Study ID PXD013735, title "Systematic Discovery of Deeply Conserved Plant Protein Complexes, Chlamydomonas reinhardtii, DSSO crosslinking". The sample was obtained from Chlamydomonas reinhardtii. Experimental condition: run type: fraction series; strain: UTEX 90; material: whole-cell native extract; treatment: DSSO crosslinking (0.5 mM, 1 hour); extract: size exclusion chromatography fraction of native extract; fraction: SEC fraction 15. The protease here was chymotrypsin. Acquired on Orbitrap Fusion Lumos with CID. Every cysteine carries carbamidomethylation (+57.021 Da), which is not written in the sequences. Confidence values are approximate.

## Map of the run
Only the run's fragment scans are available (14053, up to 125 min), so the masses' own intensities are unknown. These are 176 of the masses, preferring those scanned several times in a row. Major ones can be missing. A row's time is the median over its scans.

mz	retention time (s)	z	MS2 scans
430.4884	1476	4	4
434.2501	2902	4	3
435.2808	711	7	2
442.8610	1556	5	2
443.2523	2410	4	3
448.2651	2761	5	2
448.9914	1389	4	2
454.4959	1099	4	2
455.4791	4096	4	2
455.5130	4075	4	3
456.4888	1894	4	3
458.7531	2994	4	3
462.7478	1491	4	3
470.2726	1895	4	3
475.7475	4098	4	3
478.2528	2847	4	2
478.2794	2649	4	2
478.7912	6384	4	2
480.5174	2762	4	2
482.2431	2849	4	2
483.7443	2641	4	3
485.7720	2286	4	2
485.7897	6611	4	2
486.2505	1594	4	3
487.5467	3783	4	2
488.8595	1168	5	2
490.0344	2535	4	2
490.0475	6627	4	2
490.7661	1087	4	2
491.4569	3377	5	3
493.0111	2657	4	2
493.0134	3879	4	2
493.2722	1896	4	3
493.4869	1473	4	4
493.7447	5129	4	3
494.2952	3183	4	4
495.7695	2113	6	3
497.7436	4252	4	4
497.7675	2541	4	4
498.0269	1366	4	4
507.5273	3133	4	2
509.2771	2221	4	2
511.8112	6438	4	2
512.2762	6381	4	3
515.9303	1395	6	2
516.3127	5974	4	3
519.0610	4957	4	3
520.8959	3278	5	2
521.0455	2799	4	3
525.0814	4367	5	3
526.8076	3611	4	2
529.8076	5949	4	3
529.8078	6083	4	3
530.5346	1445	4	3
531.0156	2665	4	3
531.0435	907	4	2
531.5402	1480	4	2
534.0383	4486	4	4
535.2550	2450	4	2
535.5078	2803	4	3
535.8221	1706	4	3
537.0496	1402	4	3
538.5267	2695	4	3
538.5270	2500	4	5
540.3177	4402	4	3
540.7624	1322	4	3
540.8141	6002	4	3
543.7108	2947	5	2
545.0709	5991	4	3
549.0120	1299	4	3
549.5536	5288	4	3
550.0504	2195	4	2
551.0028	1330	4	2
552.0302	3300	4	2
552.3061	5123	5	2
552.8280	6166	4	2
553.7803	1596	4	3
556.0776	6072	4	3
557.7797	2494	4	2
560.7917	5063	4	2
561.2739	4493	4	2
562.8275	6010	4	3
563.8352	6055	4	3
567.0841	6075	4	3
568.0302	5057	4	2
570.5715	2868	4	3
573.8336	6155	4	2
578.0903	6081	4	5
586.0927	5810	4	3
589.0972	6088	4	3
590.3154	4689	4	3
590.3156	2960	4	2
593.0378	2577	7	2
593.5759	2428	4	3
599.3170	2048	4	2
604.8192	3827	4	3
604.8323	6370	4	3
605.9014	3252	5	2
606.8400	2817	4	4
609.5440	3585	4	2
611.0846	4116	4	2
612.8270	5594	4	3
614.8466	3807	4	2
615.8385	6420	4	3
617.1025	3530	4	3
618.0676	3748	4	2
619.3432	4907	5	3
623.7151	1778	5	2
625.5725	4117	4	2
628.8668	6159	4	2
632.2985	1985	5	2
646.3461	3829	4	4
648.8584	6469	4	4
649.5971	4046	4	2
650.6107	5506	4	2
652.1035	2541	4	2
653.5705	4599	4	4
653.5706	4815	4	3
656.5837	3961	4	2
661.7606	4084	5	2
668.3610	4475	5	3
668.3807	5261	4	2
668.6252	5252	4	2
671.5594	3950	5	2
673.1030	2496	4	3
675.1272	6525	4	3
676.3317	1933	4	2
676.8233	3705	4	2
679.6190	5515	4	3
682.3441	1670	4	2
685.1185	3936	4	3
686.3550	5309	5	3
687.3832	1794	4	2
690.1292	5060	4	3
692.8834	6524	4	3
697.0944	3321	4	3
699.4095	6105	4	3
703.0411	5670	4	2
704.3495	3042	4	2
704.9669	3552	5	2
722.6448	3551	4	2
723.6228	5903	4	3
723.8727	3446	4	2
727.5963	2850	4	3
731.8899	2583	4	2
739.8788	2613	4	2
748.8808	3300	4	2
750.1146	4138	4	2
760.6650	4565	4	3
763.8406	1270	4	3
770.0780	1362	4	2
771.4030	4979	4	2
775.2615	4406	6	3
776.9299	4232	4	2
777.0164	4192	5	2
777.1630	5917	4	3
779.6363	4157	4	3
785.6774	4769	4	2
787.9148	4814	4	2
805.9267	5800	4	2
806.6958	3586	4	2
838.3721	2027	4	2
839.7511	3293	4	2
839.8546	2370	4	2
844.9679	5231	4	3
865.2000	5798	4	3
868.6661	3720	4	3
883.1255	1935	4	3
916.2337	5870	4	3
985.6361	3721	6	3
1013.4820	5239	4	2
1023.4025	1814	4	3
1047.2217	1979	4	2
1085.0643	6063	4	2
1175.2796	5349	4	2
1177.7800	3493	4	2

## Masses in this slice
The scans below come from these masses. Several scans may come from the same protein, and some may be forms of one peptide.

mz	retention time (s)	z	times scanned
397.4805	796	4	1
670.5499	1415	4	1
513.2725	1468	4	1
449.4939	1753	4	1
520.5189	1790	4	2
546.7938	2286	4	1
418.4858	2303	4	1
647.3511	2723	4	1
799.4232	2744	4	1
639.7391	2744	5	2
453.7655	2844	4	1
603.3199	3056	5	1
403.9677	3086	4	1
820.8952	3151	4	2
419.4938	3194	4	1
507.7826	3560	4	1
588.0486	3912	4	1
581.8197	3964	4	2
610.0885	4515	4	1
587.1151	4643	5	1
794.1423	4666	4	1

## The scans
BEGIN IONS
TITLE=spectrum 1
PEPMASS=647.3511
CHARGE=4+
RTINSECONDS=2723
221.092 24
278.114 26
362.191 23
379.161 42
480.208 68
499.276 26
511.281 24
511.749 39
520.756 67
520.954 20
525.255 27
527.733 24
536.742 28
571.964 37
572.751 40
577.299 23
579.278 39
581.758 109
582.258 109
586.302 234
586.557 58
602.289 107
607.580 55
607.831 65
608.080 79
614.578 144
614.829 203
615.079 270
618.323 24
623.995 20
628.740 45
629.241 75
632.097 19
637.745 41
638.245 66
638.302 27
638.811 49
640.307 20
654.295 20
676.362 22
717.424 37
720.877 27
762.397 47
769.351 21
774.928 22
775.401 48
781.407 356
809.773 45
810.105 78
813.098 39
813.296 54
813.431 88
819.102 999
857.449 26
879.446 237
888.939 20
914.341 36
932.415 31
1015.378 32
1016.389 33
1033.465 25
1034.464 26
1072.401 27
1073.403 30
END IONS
Fragment ions:
y7: 717.424
b15^2: 857.449
b15^3: 571.964
b17^3 +GV: 623.995
b21^3: 762.397
b22^3 +G: 781.407
b23^3 +L: 819.102
Candidates, best first:
  TDRIKEAQEKTGLQDGVRTGTGLL (prob. 60%)

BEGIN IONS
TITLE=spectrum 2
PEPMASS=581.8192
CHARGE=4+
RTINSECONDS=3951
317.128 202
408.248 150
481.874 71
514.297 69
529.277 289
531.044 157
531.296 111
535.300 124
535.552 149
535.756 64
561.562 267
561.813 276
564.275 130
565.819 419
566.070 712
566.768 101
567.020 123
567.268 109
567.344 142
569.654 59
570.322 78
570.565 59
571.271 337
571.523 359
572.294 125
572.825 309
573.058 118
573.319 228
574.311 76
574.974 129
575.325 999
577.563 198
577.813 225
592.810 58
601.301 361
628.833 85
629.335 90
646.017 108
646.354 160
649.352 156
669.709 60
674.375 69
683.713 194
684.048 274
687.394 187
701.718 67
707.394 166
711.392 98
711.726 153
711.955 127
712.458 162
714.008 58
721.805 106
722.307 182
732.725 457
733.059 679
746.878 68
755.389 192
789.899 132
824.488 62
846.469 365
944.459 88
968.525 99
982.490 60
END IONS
Fragment ions:
y4: 574.311
y5 +I: 687.394
y6^2 +K: 408.248
y14^3: 575.325
y16^2 +PD: 968.525
y16^3: 646.017
y17^3 +L: 683.713
y18^3 +M(ox): 732.725
b5: 601.301
b10^2: 592.810
b11^2 +I: 649.352
b13^2 +PD: 755.389
b18^3: 707.394
b13-NH3^2: 746.878
prec-CH4SO^4: 565.819
prec-NH3^4: 577.563
prec-CH4SO^4 isotope: 566.070
prec-NH3^4 isotope: 577.813
y16^3 isotope: 646.354
y17^3 isotope: 684.048
y18^3 isotope: 733.059
Candidates, best first:
  KM(ox)LPDAIERNIPDKIRVNW (prob. 99%)

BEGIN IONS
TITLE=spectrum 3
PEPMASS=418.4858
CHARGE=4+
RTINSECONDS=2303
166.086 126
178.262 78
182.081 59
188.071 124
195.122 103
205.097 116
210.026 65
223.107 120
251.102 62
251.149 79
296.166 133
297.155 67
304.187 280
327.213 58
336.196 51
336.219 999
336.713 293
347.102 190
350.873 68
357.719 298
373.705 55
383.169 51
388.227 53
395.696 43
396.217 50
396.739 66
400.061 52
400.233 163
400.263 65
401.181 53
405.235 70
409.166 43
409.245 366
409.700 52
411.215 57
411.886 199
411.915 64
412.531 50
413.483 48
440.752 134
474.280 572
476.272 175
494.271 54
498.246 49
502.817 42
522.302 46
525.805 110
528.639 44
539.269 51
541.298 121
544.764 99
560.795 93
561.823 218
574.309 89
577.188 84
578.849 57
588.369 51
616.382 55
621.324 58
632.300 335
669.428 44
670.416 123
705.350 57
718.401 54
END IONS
Fragment ions:
y1 +Y: 182.081
y7^2: 405.235
y8^2 +A: 440.752
y9^2 +A: 476.272
y10^2 +V: 525.805
y10^3: 350.873
y14^3: 474.280
y15^3 +Y: 528.639
b2 +SY: 251.102
b6: 621.324
a2: 223.107
Candidates, best first:
  SYASLVVAAGTKGKRY (prob. 99%)

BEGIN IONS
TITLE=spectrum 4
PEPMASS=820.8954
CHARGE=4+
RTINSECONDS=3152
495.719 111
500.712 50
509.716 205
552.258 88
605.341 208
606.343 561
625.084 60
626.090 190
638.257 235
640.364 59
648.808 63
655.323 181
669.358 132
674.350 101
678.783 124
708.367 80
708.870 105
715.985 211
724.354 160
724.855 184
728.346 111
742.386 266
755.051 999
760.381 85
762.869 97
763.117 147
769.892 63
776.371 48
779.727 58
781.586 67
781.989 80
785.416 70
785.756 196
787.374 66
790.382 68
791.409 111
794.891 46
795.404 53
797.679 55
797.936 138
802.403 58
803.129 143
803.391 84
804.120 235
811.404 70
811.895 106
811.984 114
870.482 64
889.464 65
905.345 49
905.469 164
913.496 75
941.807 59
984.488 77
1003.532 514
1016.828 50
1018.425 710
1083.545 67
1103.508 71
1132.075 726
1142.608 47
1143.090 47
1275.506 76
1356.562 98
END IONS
Fragment ions:
y15^2: 769.892
y18^2 +GTI: 905.469
y20^2 +PV: 1003.532
y20^3: 669.358
y21^2 +C: 1083.545
y22^2 +P: 1132.075
y22^3: 755.051
b8: 905.345
b9 +I: 1018.425
b9^2: 509.716
b11 +PC: 1275.506
b11^2: 638.257
b9-H2O^2: 500.712
Candidates, best first:
  SDEGARECIPCPVGTITVSTPKGTSGPSRTY (prob. 60%)

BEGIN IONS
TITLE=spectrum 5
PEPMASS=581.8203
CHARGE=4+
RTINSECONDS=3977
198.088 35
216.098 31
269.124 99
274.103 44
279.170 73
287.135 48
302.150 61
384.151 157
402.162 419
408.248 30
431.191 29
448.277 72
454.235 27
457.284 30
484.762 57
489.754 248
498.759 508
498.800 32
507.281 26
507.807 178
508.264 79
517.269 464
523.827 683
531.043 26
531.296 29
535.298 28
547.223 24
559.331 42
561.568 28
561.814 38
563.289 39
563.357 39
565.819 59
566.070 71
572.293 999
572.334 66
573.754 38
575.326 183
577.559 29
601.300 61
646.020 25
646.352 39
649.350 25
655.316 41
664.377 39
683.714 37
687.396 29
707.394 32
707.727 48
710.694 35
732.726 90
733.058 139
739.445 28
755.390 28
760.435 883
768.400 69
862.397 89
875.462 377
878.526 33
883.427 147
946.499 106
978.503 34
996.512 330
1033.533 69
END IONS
The same precursor as scan 2 and at about the same time. Shared peaks include scan 2's b13^2, b18^3, y5, y6^2, y14^3, y16^3, y17^3 and y18^3.
Fragment ions:
y5: 687.396
y6^2 +K: 408.248
y14^3: 575.326
y16^3 +PD: 646.020
y16^4: 484.762
y17^3 +L: 683.714
y18^3 +M(ox): 732.726
b5: 601.300
b11^2: 649.350
b13^2 +PD: 755.390
b18^3: 707.394
b6-NH3: 655.316
b7-NH3: 768.400
prec-CH4SO^4: 565.819
prec-NH3^4: 577.559
prec-CH4SO^4 isotope: 566.070
y16^3 isotope: 646.352
b18^3 isotope: 707.727
y18^3 isotope: 733.058
Candidates, best first:
  KM(ox)LPDAIERNIPDKIRVNW (prob. 90%)

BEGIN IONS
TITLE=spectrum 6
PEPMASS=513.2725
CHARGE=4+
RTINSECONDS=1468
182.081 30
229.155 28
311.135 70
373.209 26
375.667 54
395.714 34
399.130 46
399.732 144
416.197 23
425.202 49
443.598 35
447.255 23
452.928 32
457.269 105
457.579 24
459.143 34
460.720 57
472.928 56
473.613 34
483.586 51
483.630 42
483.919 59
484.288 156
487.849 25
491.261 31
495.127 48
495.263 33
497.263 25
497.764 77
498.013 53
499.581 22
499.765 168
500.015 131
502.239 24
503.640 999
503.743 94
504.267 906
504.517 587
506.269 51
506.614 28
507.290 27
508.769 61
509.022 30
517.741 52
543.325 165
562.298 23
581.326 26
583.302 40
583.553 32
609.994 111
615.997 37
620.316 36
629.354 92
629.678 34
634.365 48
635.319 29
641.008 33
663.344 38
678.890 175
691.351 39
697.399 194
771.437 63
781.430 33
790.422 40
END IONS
Fragment ions:
y5: 562.298
y6 +T: 663.344
b7^2: 399.732
b19^3: 615.997
y4-H2O: 416.197
b7-NH3: 781.430
b13-NH3^2: 635.319
prec-H2O^4: 508.769
prec-NH3^4: 509.022
Candidates, best first:
  RTALAERAATSGTTTKTGAW (prob. 60%)

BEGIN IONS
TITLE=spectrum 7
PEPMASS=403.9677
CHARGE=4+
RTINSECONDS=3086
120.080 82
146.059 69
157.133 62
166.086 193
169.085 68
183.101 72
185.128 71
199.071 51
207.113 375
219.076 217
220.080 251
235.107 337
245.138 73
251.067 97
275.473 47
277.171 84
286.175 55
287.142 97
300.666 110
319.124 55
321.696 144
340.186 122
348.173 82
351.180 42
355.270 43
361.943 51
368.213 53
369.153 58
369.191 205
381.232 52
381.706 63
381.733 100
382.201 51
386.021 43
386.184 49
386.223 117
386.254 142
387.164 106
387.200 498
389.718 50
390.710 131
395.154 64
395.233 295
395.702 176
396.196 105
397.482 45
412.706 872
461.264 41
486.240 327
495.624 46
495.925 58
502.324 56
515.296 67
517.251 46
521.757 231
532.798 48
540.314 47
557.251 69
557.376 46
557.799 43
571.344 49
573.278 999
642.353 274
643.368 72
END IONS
Fragment ions:
y1 +F: 166.086
y7^2: 412.706
y7^3: 275.473
y8^2 +F: 486.240
y9^2 +A: 521.757
y9^3: 348.173
b3 +KLI: 355.270
b5 +SE: 571.344
b5^2: 286.175
b6^2 +A: 321.696
b5-H2O^2: 277.171
b7-H2O^2: 386.223
imm. F: 120.080
Candidates, best first:
  KLISEAFPSHTVHF (prob. 90%)

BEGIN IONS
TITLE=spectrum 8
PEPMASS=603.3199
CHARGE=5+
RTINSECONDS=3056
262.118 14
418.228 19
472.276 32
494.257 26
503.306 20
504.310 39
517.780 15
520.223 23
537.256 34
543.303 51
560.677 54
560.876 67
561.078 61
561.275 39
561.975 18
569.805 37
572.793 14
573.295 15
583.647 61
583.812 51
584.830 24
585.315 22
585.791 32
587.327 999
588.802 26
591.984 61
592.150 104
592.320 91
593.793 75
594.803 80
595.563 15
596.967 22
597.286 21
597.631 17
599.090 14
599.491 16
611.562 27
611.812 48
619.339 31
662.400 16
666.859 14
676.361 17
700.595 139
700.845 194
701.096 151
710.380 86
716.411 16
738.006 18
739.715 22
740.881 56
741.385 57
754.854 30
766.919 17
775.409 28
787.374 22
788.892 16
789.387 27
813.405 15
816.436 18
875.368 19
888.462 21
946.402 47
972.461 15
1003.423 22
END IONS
Fragment ions:
y11^2: 666.859
y12^2 +S: 710.380
y13^2 +I: 766.919
y15^2 +NE: 888.462
b9^2: 569.805
b10^2 +V: 619.339
b11^2 +N: 676.361
b12^2 +E: 740.881
b12^3: 494.257
y10-NH3^2: 584.830
b12^2 isotope: 741.385
Candidates, best first:
  RKVWLDPNEVNEISM(ox)ANSRQNVRKL (prob. 90%)

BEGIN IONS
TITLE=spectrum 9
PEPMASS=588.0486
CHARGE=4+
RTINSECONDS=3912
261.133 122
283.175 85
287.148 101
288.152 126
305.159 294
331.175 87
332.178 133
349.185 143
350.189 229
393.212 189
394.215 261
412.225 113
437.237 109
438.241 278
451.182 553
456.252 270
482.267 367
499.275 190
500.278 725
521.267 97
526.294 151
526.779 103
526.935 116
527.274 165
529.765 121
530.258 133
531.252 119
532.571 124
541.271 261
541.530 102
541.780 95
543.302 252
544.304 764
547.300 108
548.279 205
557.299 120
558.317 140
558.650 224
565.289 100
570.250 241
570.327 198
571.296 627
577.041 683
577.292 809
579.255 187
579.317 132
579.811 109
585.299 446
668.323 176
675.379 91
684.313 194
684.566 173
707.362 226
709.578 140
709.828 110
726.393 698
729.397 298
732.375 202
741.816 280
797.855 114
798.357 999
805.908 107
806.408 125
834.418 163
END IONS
Fragment ions:
y5: 707.362
y10^2: 668.323
y11^2 +K: 732.375
y12^2 +F: 805.908
y13^2 +G: 834.418
b4: 456.252
b5 +E: 585.299
b14^3: 548.279
b4-H2O: 438.241
y12^2 isotope: 806.408
Candidates, best first:
  TPRTEPGFKERVEDAFQRW (prob. 90%)

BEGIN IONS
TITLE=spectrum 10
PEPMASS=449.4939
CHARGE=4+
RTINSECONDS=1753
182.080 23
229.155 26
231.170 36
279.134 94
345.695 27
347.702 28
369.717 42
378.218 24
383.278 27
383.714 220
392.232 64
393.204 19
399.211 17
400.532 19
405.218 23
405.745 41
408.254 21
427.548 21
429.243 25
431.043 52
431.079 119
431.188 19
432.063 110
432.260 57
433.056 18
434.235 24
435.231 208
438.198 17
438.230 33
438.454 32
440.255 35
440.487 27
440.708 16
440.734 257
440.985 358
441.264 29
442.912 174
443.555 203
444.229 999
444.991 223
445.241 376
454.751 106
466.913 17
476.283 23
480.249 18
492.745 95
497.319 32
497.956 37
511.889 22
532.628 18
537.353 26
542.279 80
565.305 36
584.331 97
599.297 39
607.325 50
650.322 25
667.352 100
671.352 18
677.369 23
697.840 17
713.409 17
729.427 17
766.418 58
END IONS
Fragment ions:
y1 +Y: 182.080
y7^2: 435.231
y8^2 +D: 492.745
y9^2 +V: 542.279
y10^2 +N: 599.297
b3 +RLL: 383.278
b4 +N: 497.319
y12-H2O^2: 697.840
b6-H2O^2: 347.702
b8-H2O^2: 454.751
prec-H2O^4: 444.991
prec-NH3^4: 445.241
Candidates, best first:
  RLLNTNVDGKNKIM(ox)Y (prob. 99%)

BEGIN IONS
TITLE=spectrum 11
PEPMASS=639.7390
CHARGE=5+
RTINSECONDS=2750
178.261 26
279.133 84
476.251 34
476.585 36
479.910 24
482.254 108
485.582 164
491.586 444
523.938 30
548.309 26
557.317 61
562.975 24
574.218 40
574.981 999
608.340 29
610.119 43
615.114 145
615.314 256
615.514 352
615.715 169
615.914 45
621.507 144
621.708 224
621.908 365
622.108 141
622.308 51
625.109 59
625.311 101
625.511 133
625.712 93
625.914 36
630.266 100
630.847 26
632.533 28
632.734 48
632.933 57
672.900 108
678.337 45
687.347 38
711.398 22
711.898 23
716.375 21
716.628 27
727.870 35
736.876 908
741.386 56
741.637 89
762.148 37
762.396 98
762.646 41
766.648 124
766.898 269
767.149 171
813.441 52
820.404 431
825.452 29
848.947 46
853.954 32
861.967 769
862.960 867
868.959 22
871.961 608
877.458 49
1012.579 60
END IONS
Fragment ions:
y13^2: 711.398
y15^2 +GF: 813.441
y16^2 +P: 861.967
y16^3: 574.981
b11^2: 615.314
b13^2 +GS: 687.347
b14^2 +V: 736.876
b14^3: 491.586
b15^3 +P: 523.938
y7-NH3: 716.375
b13-H2O^2: 678.337
b14-H2O^2: 727.870
y13^2 isotope: 711.898
Candidates, best first:
  SAVREERKASDGSVPGFGQLHPRTQGITTL (prob. 60%)

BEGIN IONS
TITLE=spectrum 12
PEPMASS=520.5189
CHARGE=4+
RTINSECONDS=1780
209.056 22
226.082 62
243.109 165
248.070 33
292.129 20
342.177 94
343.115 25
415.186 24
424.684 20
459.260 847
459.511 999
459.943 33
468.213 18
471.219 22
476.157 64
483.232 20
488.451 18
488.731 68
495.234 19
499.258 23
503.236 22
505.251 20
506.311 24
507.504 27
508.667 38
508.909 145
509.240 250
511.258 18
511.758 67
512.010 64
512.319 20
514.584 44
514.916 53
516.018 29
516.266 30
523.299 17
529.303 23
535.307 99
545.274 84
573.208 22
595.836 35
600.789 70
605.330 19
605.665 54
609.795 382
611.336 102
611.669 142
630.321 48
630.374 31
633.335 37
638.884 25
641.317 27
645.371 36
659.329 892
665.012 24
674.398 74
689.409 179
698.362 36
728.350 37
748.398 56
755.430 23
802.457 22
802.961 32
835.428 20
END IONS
Fragment ions:
y10^2: 638.884
y11^2 +T: 689.409
y11^3: 459.943
y13^2 +PE: 802.457
y13^3: 535.307
y15^3 +NN: 611.336
b2 +SC: 248.070
b4 +NN: 476.157
b5 +P: 573.208
b16^3: 633.335
y10-NH3^2: 630.374
b12-H2O^2: 698.362
prec-H2O^4: 516.018
prec-NH3^4: 516.266
y15^3 isotope: 611.669
y13^2 isotope: 802.961
Candidates, best first:
  SCNNPETQIKIKKENIY (prob. 90%)

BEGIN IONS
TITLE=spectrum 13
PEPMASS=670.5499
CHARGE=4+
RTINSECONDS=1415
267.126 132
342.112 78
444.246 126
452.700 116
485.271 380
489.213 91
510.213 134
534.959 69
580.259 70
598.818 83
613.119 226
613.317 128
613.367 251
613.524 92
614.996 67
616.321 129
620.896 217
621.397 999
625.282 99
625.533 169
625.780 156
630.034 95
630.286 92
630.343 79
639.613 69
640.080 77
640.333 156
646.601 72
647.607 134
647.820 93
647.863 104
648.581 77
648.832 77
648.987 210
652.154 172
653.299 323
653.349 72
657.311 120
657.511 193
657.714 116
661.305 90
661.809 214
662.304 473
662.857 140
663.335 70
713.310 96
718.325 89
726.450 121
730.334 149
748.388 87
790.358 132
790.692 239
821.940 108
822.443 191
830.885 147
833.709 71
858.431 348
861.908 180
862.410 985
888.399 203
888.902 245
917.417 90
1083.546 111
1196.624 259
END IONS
Fragment ions:
y5: 661.305
y6 +G: 718.325
y8^2 +GE: 452.700
y9^2 +D: 510.213
y19^3: 630.286
b7: 862.410
b11^2: 616.321
b16^2: 830.885
b17^2 +D: 888.399
b23^3: 790.358
b23^3 isotope: 790.692
b17^2 isotope: 888.902
Candidates, best first:
  VRNYEEAAAAREAGGDDGEGGRHEY (prob. 90%)

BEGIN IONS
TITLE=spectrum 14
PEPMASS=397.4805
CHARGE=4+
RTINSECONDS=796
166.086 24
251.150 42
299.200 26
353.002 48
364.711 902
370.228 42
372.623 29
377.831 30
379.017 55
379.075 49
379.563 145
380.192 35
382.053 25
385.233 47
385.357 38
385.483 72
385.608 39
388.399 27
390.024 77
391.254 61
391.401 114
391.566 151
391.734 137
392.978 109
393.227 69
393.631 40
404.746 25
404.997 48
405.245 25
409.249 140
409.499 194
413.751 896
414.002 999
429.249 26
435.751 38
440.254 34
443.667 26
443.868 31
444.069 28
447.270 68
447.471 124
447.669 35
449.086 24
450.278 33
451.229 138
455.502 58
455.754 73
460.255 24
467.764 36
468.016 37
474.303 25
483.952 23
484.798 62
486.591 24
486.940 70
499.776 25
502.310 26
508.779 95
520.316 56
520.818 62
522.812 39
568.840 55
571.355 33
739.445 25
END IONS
Fragment ions:
y4: 474.303
y5 +P: 571.355
y7 +PA: 739.445
y7^2: 370.228
y9^2 +TK: 484.798
y10^2 +A: 520.316
y11^2 +P: 568.840
y11^3: 379.563
y14^3 +LEA: 483.952
b2 +HL: 251.150
b3 +E: 380.192
b4 +A: 451.229
b10^2: 508.779
b10-H2O^2: 499.776
prec-H2O^4: 392.978
prec-NH3^4: 393.227
y10^2 isotope: 520.818
Candidates, best first:
  HLEAPATKPAPAQKK (prob. 99%)

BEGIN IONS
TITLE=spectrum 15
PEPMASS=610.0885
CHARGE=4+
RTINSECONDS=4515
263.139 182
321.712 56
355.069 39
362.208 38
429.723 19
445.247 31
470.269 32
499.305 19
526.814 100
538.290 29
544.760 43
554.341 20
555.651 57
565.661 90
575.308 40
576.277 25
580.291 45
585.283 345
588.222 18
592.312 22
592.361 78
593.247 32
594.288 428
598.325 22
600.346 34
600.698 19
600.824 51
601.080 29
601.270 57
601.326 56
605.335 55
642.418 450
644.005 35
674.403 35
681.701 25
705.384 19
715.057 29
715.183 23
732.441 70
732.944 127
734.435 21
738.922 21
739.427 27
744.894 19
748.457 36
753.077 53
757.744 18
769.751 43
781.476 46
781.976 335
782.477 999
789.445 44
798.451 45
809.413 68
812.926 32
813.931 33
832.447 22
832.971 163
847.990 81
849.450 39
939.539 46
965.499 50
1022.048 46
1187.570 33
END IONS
Fragment ions:
y12^2: 674.403
y13^2 +E: 738.922
y14^2 +T: 789.445
y22^3: 769.751
b8^3: 263.139
b9^2 +A: 429.723
b11^2 +TE: 544.760
b12^2 +A: 580.291
b19^2: 965.499
b19^3: 644.005
b20^2 +L: 1022.048
b20^3: 681.701
b16-H2O^2: 812.926
prec-NH3^4: 605.335
y13^2 isotope: 739.427
Candidates, best first:
  KSRSAAGEATEALRITSAELVKF with an M+2 precursor (prob. 90%)

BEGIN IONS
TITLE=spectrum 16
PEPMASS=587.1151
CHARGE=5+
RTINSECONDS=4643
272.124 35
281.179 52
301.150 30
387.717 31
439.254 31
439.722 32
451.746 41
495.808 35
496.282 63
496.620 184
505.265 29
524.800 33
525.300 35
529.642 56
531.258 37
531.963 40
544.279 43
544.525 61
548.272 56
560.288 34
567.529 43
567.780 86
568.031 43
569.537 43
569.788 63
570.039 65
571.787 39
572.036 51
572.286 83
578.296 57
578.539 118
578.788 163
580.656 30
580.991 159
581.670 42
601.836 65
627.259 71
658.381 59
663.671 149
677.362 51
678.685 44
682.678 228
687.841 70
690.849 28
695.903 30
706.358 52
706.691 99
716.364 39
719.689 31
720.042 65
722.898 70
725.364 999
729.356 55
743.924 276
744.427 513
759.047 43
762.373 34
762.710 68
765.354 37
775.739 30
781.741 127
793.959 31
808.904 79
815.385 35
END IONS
Fragment ions:
y10^2: 601.836
y11^2 +I: 658.381
y11^3: 439.254
y12^2 +E: 722.898
y18^3: 677.362
y19^3 +Q: 720.042
y22^3 +GGA: 781.741
b8^2: 387.717
b9^2 +Q: 451.746
b14^2: 687.841
b16^2 +IE: 808.904
Candidates, best first:
  IHQPLGGAQGQATDIEIQANEILHHKL (prob. 80%)

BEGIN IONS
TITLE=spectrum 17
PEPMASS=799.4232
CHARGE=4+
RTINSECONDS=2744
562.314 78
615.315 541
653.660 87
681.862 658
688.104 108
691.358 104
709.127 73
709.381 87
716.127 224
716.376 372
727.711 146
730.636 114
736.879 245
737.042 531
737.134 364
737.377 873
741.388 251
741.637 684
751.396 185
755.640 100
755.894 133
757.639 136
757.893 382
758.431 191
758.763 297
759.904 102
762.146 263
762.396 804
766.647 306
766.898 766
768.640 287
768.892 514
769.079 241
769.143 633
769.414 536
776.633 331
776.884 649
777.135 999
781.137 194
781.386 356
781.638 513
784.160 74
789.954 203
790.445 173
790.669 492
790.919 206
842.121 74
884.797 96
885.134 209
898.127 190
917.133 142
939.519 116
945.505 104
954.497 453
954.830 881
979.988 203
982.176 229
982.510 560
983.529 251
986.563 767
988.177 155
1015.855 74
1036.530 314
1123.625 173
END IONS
Fragment ions:
y9: 986.563
y10 +H: 1123.625
y10^2: 562.314
y19^2: 983.529
y25^3: 884.797
y28^4 +VRE: 759.904
b11^2: 615.315
b14^2 +GSV: 736.879
b19^2: 979.988
b19^3: 653.660
b20^2 +L: 1036.530
b20^3: 691.358
b21^3 +H: 737.042
b27^3: 954.497
b28^3 +T: 988.177
y7-NH3: 716.376
b15-NH3^2: 776.884
b21^3 isotope: 737.377
y25^3 isotope: 885.134
b27^3 isotope: 954.830
Candidates, best first:
  SAVREERKASDGSVPGFGQLHPRTQGITTL (prob. 90%)

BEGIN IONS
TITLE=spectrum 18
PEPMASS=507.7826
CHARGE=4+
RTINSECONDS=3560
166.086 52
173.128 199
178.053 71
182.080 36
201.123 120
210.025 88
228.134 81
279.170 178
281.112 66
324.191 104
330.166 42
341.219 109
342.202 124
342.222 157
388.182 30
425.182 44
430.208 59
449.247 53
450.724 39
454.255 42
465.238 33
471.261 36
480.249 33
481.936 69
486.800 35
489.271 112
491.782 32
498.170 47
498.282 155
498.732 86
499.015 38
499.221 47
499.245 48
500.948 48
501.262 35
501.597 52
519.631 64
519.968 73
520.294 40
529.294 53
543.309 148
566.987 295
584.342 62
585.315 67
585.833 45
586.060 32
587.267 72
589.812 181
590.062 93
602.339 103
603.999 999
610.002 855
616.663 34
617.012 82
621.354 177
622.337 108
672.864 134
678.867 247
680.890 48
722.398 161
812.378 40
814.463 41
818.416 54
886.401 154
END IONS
Fragment ions:
y10^2: 486.800
y13^2 +DQE: 672.864
y14^2 +V: 722.398
y14^3: 481.936
y15^3 +L: 519.631
y16^2 +A: 814.463
y16^3: 543.309
y17^3 +A: 566.987
y18^3 +E: 610.002
b2 +SL: 201.123
b3 +E: 330.166
b18^3: 603.999
a2: 173.128
internal RKG: 342.222
y15^3 isotope: 519.968
Candidates, best first:
  SLEAALVDQEAAAARKGKSL (prob. 90%)

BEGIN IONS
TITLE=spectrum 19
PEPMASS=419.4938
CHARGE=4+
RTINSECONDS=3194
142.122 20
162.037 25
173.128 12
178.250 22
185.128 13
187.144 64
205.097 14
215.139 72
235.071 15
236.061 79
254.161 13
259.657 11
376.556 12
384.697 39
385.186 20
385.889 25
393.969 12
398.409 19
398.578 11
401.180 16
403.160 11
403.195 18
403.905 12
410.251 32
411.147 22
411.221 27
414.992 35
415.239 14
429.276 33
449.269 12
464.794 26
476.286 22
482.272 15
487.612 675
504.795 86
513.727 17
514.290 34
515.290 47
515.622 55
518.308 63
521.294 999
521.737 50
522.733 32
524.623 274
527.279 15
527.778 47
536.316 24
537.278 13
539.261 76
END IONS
Fragment ions:
y7^2: 429.276
y8^2 +A: 464.794
y11^3 +RFN: 449.269
y12^3 +D: 487.612
y13^3 +T: 521.294
b2 +IT: 215.139
b13^3: 515.290
a2: 187.144
prec-H2O^4: 414.992
prec-NH3^4: 415.239
internal AL: 185.128
b13^3 isotope: 515.622
Candidates, best first:
  ITDRFNALEQVKKL (prob. 90%)

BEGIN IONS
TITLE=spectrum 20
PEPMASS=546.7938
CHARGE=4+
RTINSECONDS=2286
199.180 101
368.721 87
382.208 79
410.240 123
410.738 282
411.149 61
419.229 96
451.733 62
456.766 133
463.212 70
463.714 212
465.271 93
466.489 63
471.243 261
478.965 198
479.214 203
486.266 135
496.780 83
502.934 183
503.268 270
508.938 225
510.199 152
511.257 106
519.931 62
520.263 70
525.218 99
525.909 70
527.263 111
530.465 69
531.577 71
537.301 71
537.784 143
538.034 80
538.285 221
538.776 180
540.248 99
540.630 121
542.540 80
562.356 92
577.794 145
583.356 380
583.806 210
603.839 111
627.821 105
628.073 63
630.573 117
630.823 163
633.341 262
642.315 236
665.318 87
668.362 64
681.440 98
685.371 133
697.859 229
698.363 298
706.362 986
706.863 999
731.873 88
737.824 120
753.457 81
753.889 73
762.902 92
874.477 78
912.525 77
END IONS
Fragment ions:
y6^2: 368.721
y9^2 +SDD: 527.263
y10^2 +L: 583.806
y11^2 +V: 633.341
y12^2 +E: 697.859
y13^3 +Y: 519.931
b18^3: 668.362
b8-NH3^2: 451.733
prec-NH3^4: 542.540
y13^3 isotope: 520.263
y12^2 isotope: 698.363
Candidates, best first:
  KKIGEAYEVLSDDNKKAIY (prob. 90%)

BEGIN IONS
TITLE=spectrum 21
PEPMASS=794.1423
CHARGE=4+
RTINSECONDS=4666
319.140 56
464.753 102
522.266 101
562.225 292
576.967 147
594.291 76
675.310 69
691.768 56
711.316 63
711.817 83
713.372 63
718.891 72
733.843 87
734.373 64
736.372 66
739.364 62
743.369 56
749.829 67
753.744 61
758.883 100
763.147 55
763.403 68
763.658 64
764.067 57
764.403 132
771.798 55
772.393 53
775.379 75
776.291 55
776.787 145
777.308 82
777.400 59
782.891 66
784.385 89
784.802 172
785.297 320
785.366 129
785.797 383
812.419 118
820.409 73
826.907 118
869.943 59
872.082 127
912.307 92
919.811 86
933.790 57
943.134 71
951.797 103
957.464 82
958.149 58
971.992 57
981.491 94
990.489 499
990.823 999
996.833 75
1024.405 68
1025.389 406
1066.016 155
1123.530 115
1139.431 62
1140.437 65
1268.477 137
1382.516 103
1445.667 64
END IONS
Fragment ions:
y7: 772.393
y8^2 +R: 464.753
y9^2 +D: 522.266
y15^3: 576.967
y17^2 +VD: 971.992
b13: 1445.667
b19^2: 1066.016
b20^2 +D: 1123.530
b23^3 +RPD: 872.082
b25^3 +GK: 933.790
b26^3 +A: 957.464
b27^3 +V: 990.489
b27^3 isotope: 990.823
Candidates, best first:
  AACDQLRDSTLVDMGVRLEDRPDGKAVW (prob. 90%)

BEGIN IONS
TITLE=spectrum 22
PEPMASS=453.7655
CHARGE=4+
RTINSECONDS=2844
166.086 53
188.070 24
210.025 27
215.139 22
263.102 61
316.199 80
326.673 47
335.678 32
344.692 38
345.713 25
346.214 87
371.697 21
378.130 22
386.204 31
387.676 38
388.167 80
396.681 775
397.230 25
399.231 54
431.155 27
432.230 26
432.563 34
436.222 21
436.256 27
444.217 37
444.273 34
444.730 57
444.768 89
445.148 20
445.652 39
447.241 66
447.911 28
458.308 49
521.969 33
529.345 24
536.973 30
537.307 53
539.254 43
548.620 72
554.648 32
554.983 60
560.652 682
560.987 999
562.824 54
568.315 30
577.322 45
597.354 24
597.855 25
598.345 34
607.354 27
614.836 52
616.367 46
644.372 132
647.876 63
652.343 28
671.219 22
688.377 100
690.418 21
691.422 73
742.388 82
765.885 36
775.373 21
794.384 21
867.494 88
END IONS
Fragment ions:
y6: 616.367
b10^2: 562.824
b11^2 +A: 598.345
b11^3: 399.231
b12^2 +V: 647.876
b15^3 +KGE: 536.973
b16^3 +A: 560.652
b15^3 isotope: 537.307
b16^3 isotope: 560.987
Candidates, best first:
  ALRKVADLQEAVKGEAL with an M+1 precursor (prob. 25%)

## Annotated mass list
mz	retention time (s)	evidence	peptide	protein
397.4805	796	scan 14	HLEAPATKPAPAQKK	Ribosomal protein L19 (A8IA18)
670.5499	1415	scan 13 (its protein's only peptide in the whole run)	VRNYEEAAAAREAGGDDGEGGRHEY	SAM domain-containing protein (A0A2K3E531) (rests on one peptide)
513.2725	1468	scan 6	RTALAERAATSGTTTKTGAW (uncertain)	acetyl-CoA carboxytransferase (A8J646), if the peptide is right
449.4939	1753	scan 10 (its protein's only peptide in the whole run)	RLLNTNVDGKNKIM(ox)Y	RPS18 (rests on one peptide)
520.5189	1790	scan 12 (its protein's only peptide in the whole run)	SCNNPETQIKIKKENIY	EIF5Bbp (rests on one peptide)
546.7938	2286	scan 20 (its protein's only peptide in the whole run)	KKIGEAYEVLSDDNKKAIY	CDJ1 (rests on one peptide)
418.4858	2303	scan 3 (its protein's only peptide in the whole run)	SYASLVVAAGTKGKRY	ATP-dependent Clp protease proteolytic subunit (A8INX1) (rests on one peptide)
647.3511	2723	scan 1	TDRIKEAQEKTGLQDGVRTGTGLL (uncertain)	CoA carboxyltransferase N-terminal domain-containing protein (A0A2K3D1L8), if the peptide is right
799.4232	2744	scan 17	SAVREERKASDGSVPGFGQLHPRTQGITTL	Ppx1
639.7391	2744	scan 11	SAVREERKASDGSVPGFGQLHPRTQGITTL (uncertain)	Ppx1, if the peptide is right
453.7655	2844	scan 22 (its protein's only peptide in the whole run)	ALRKVADLQEAVKGEAL with an M+1 precursor (only a guess)	cysteine--tRNA ligase (A0A2K3DWZ7), if the peptide is right (rests on one peptide)
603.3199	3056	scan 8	RKVWLDPNEVNEISM(ox)ANSRQNVRKL	Ribosomal protein L19 (A8IA18)
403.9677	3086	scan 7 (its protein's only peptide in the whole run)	KLISEAFPSHTVHF	phosphoglycerate mutase (2,3-diphosphoglycerate-independent) (A8HVU5) (rests on one peptide)
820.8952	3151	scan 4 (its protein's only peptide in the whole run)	SDEGARECIPCPVGTITVSTPKGTSGPSRTY (uncertain)	Tyrosine-protein kinase ephrin type A/B receptor-like domain-containing protein (A0A2K3DRK8), if the peptide is right (rests on one peptide)
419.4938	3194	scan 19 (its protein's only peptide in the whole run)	ITDRFNALEQVKKL	psbE (rests on one peptide)
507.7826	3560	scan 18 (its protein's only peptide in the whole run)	SLEAALVDQEAAAARKGKSL	SPX domain-containing protein (A0A2K3DF66) (rests on one peptide)
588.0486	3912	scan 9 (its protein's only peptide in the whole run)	TPRTEPGFKERVEDAFQRW	HD/PDEase domain-containing protein (A0A2K3DFK8) (rests on one peptide)
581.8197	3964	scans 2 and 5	KM(ox)LPDAIERNIPDKIRVNW	Ppx1
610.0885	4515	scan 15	KSRSAAGEATEALRITSAELVKF with an M+2 precursor	acetyl-CoA carboxytransferase (A8J646)
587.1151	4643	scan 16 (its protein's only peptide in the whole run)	IHQPLGGAQGQATDIEIQANEILHHKL (uncertain)	ATP-dependent Clp protease proteolytic subunit (A8IL21), if the peptide is right (rests on one peptide)
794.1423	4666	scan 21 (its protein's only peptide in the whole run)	AACDQLRDSTLVDMGVRLEDRPDGKAVW	cysteine--tRNA ligase (A0A2K3DWZ7) (rests on one peptide)

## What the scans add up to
- Scans 2, 5 and 17: 2 peptides of Protoporphyrinogen oxidase (Ppx1, Q9T0P9). These scans cover residues 308-326 and 399-428 of its 563 residues. Scan 11 may belong here too.
- Scans 8 and 14: 2 peptides of Ribosomal protein L19 (CHLRE_02g075700v5, A8IA18). These scans cover residues 20-44 and 186-200 of its 200 residues.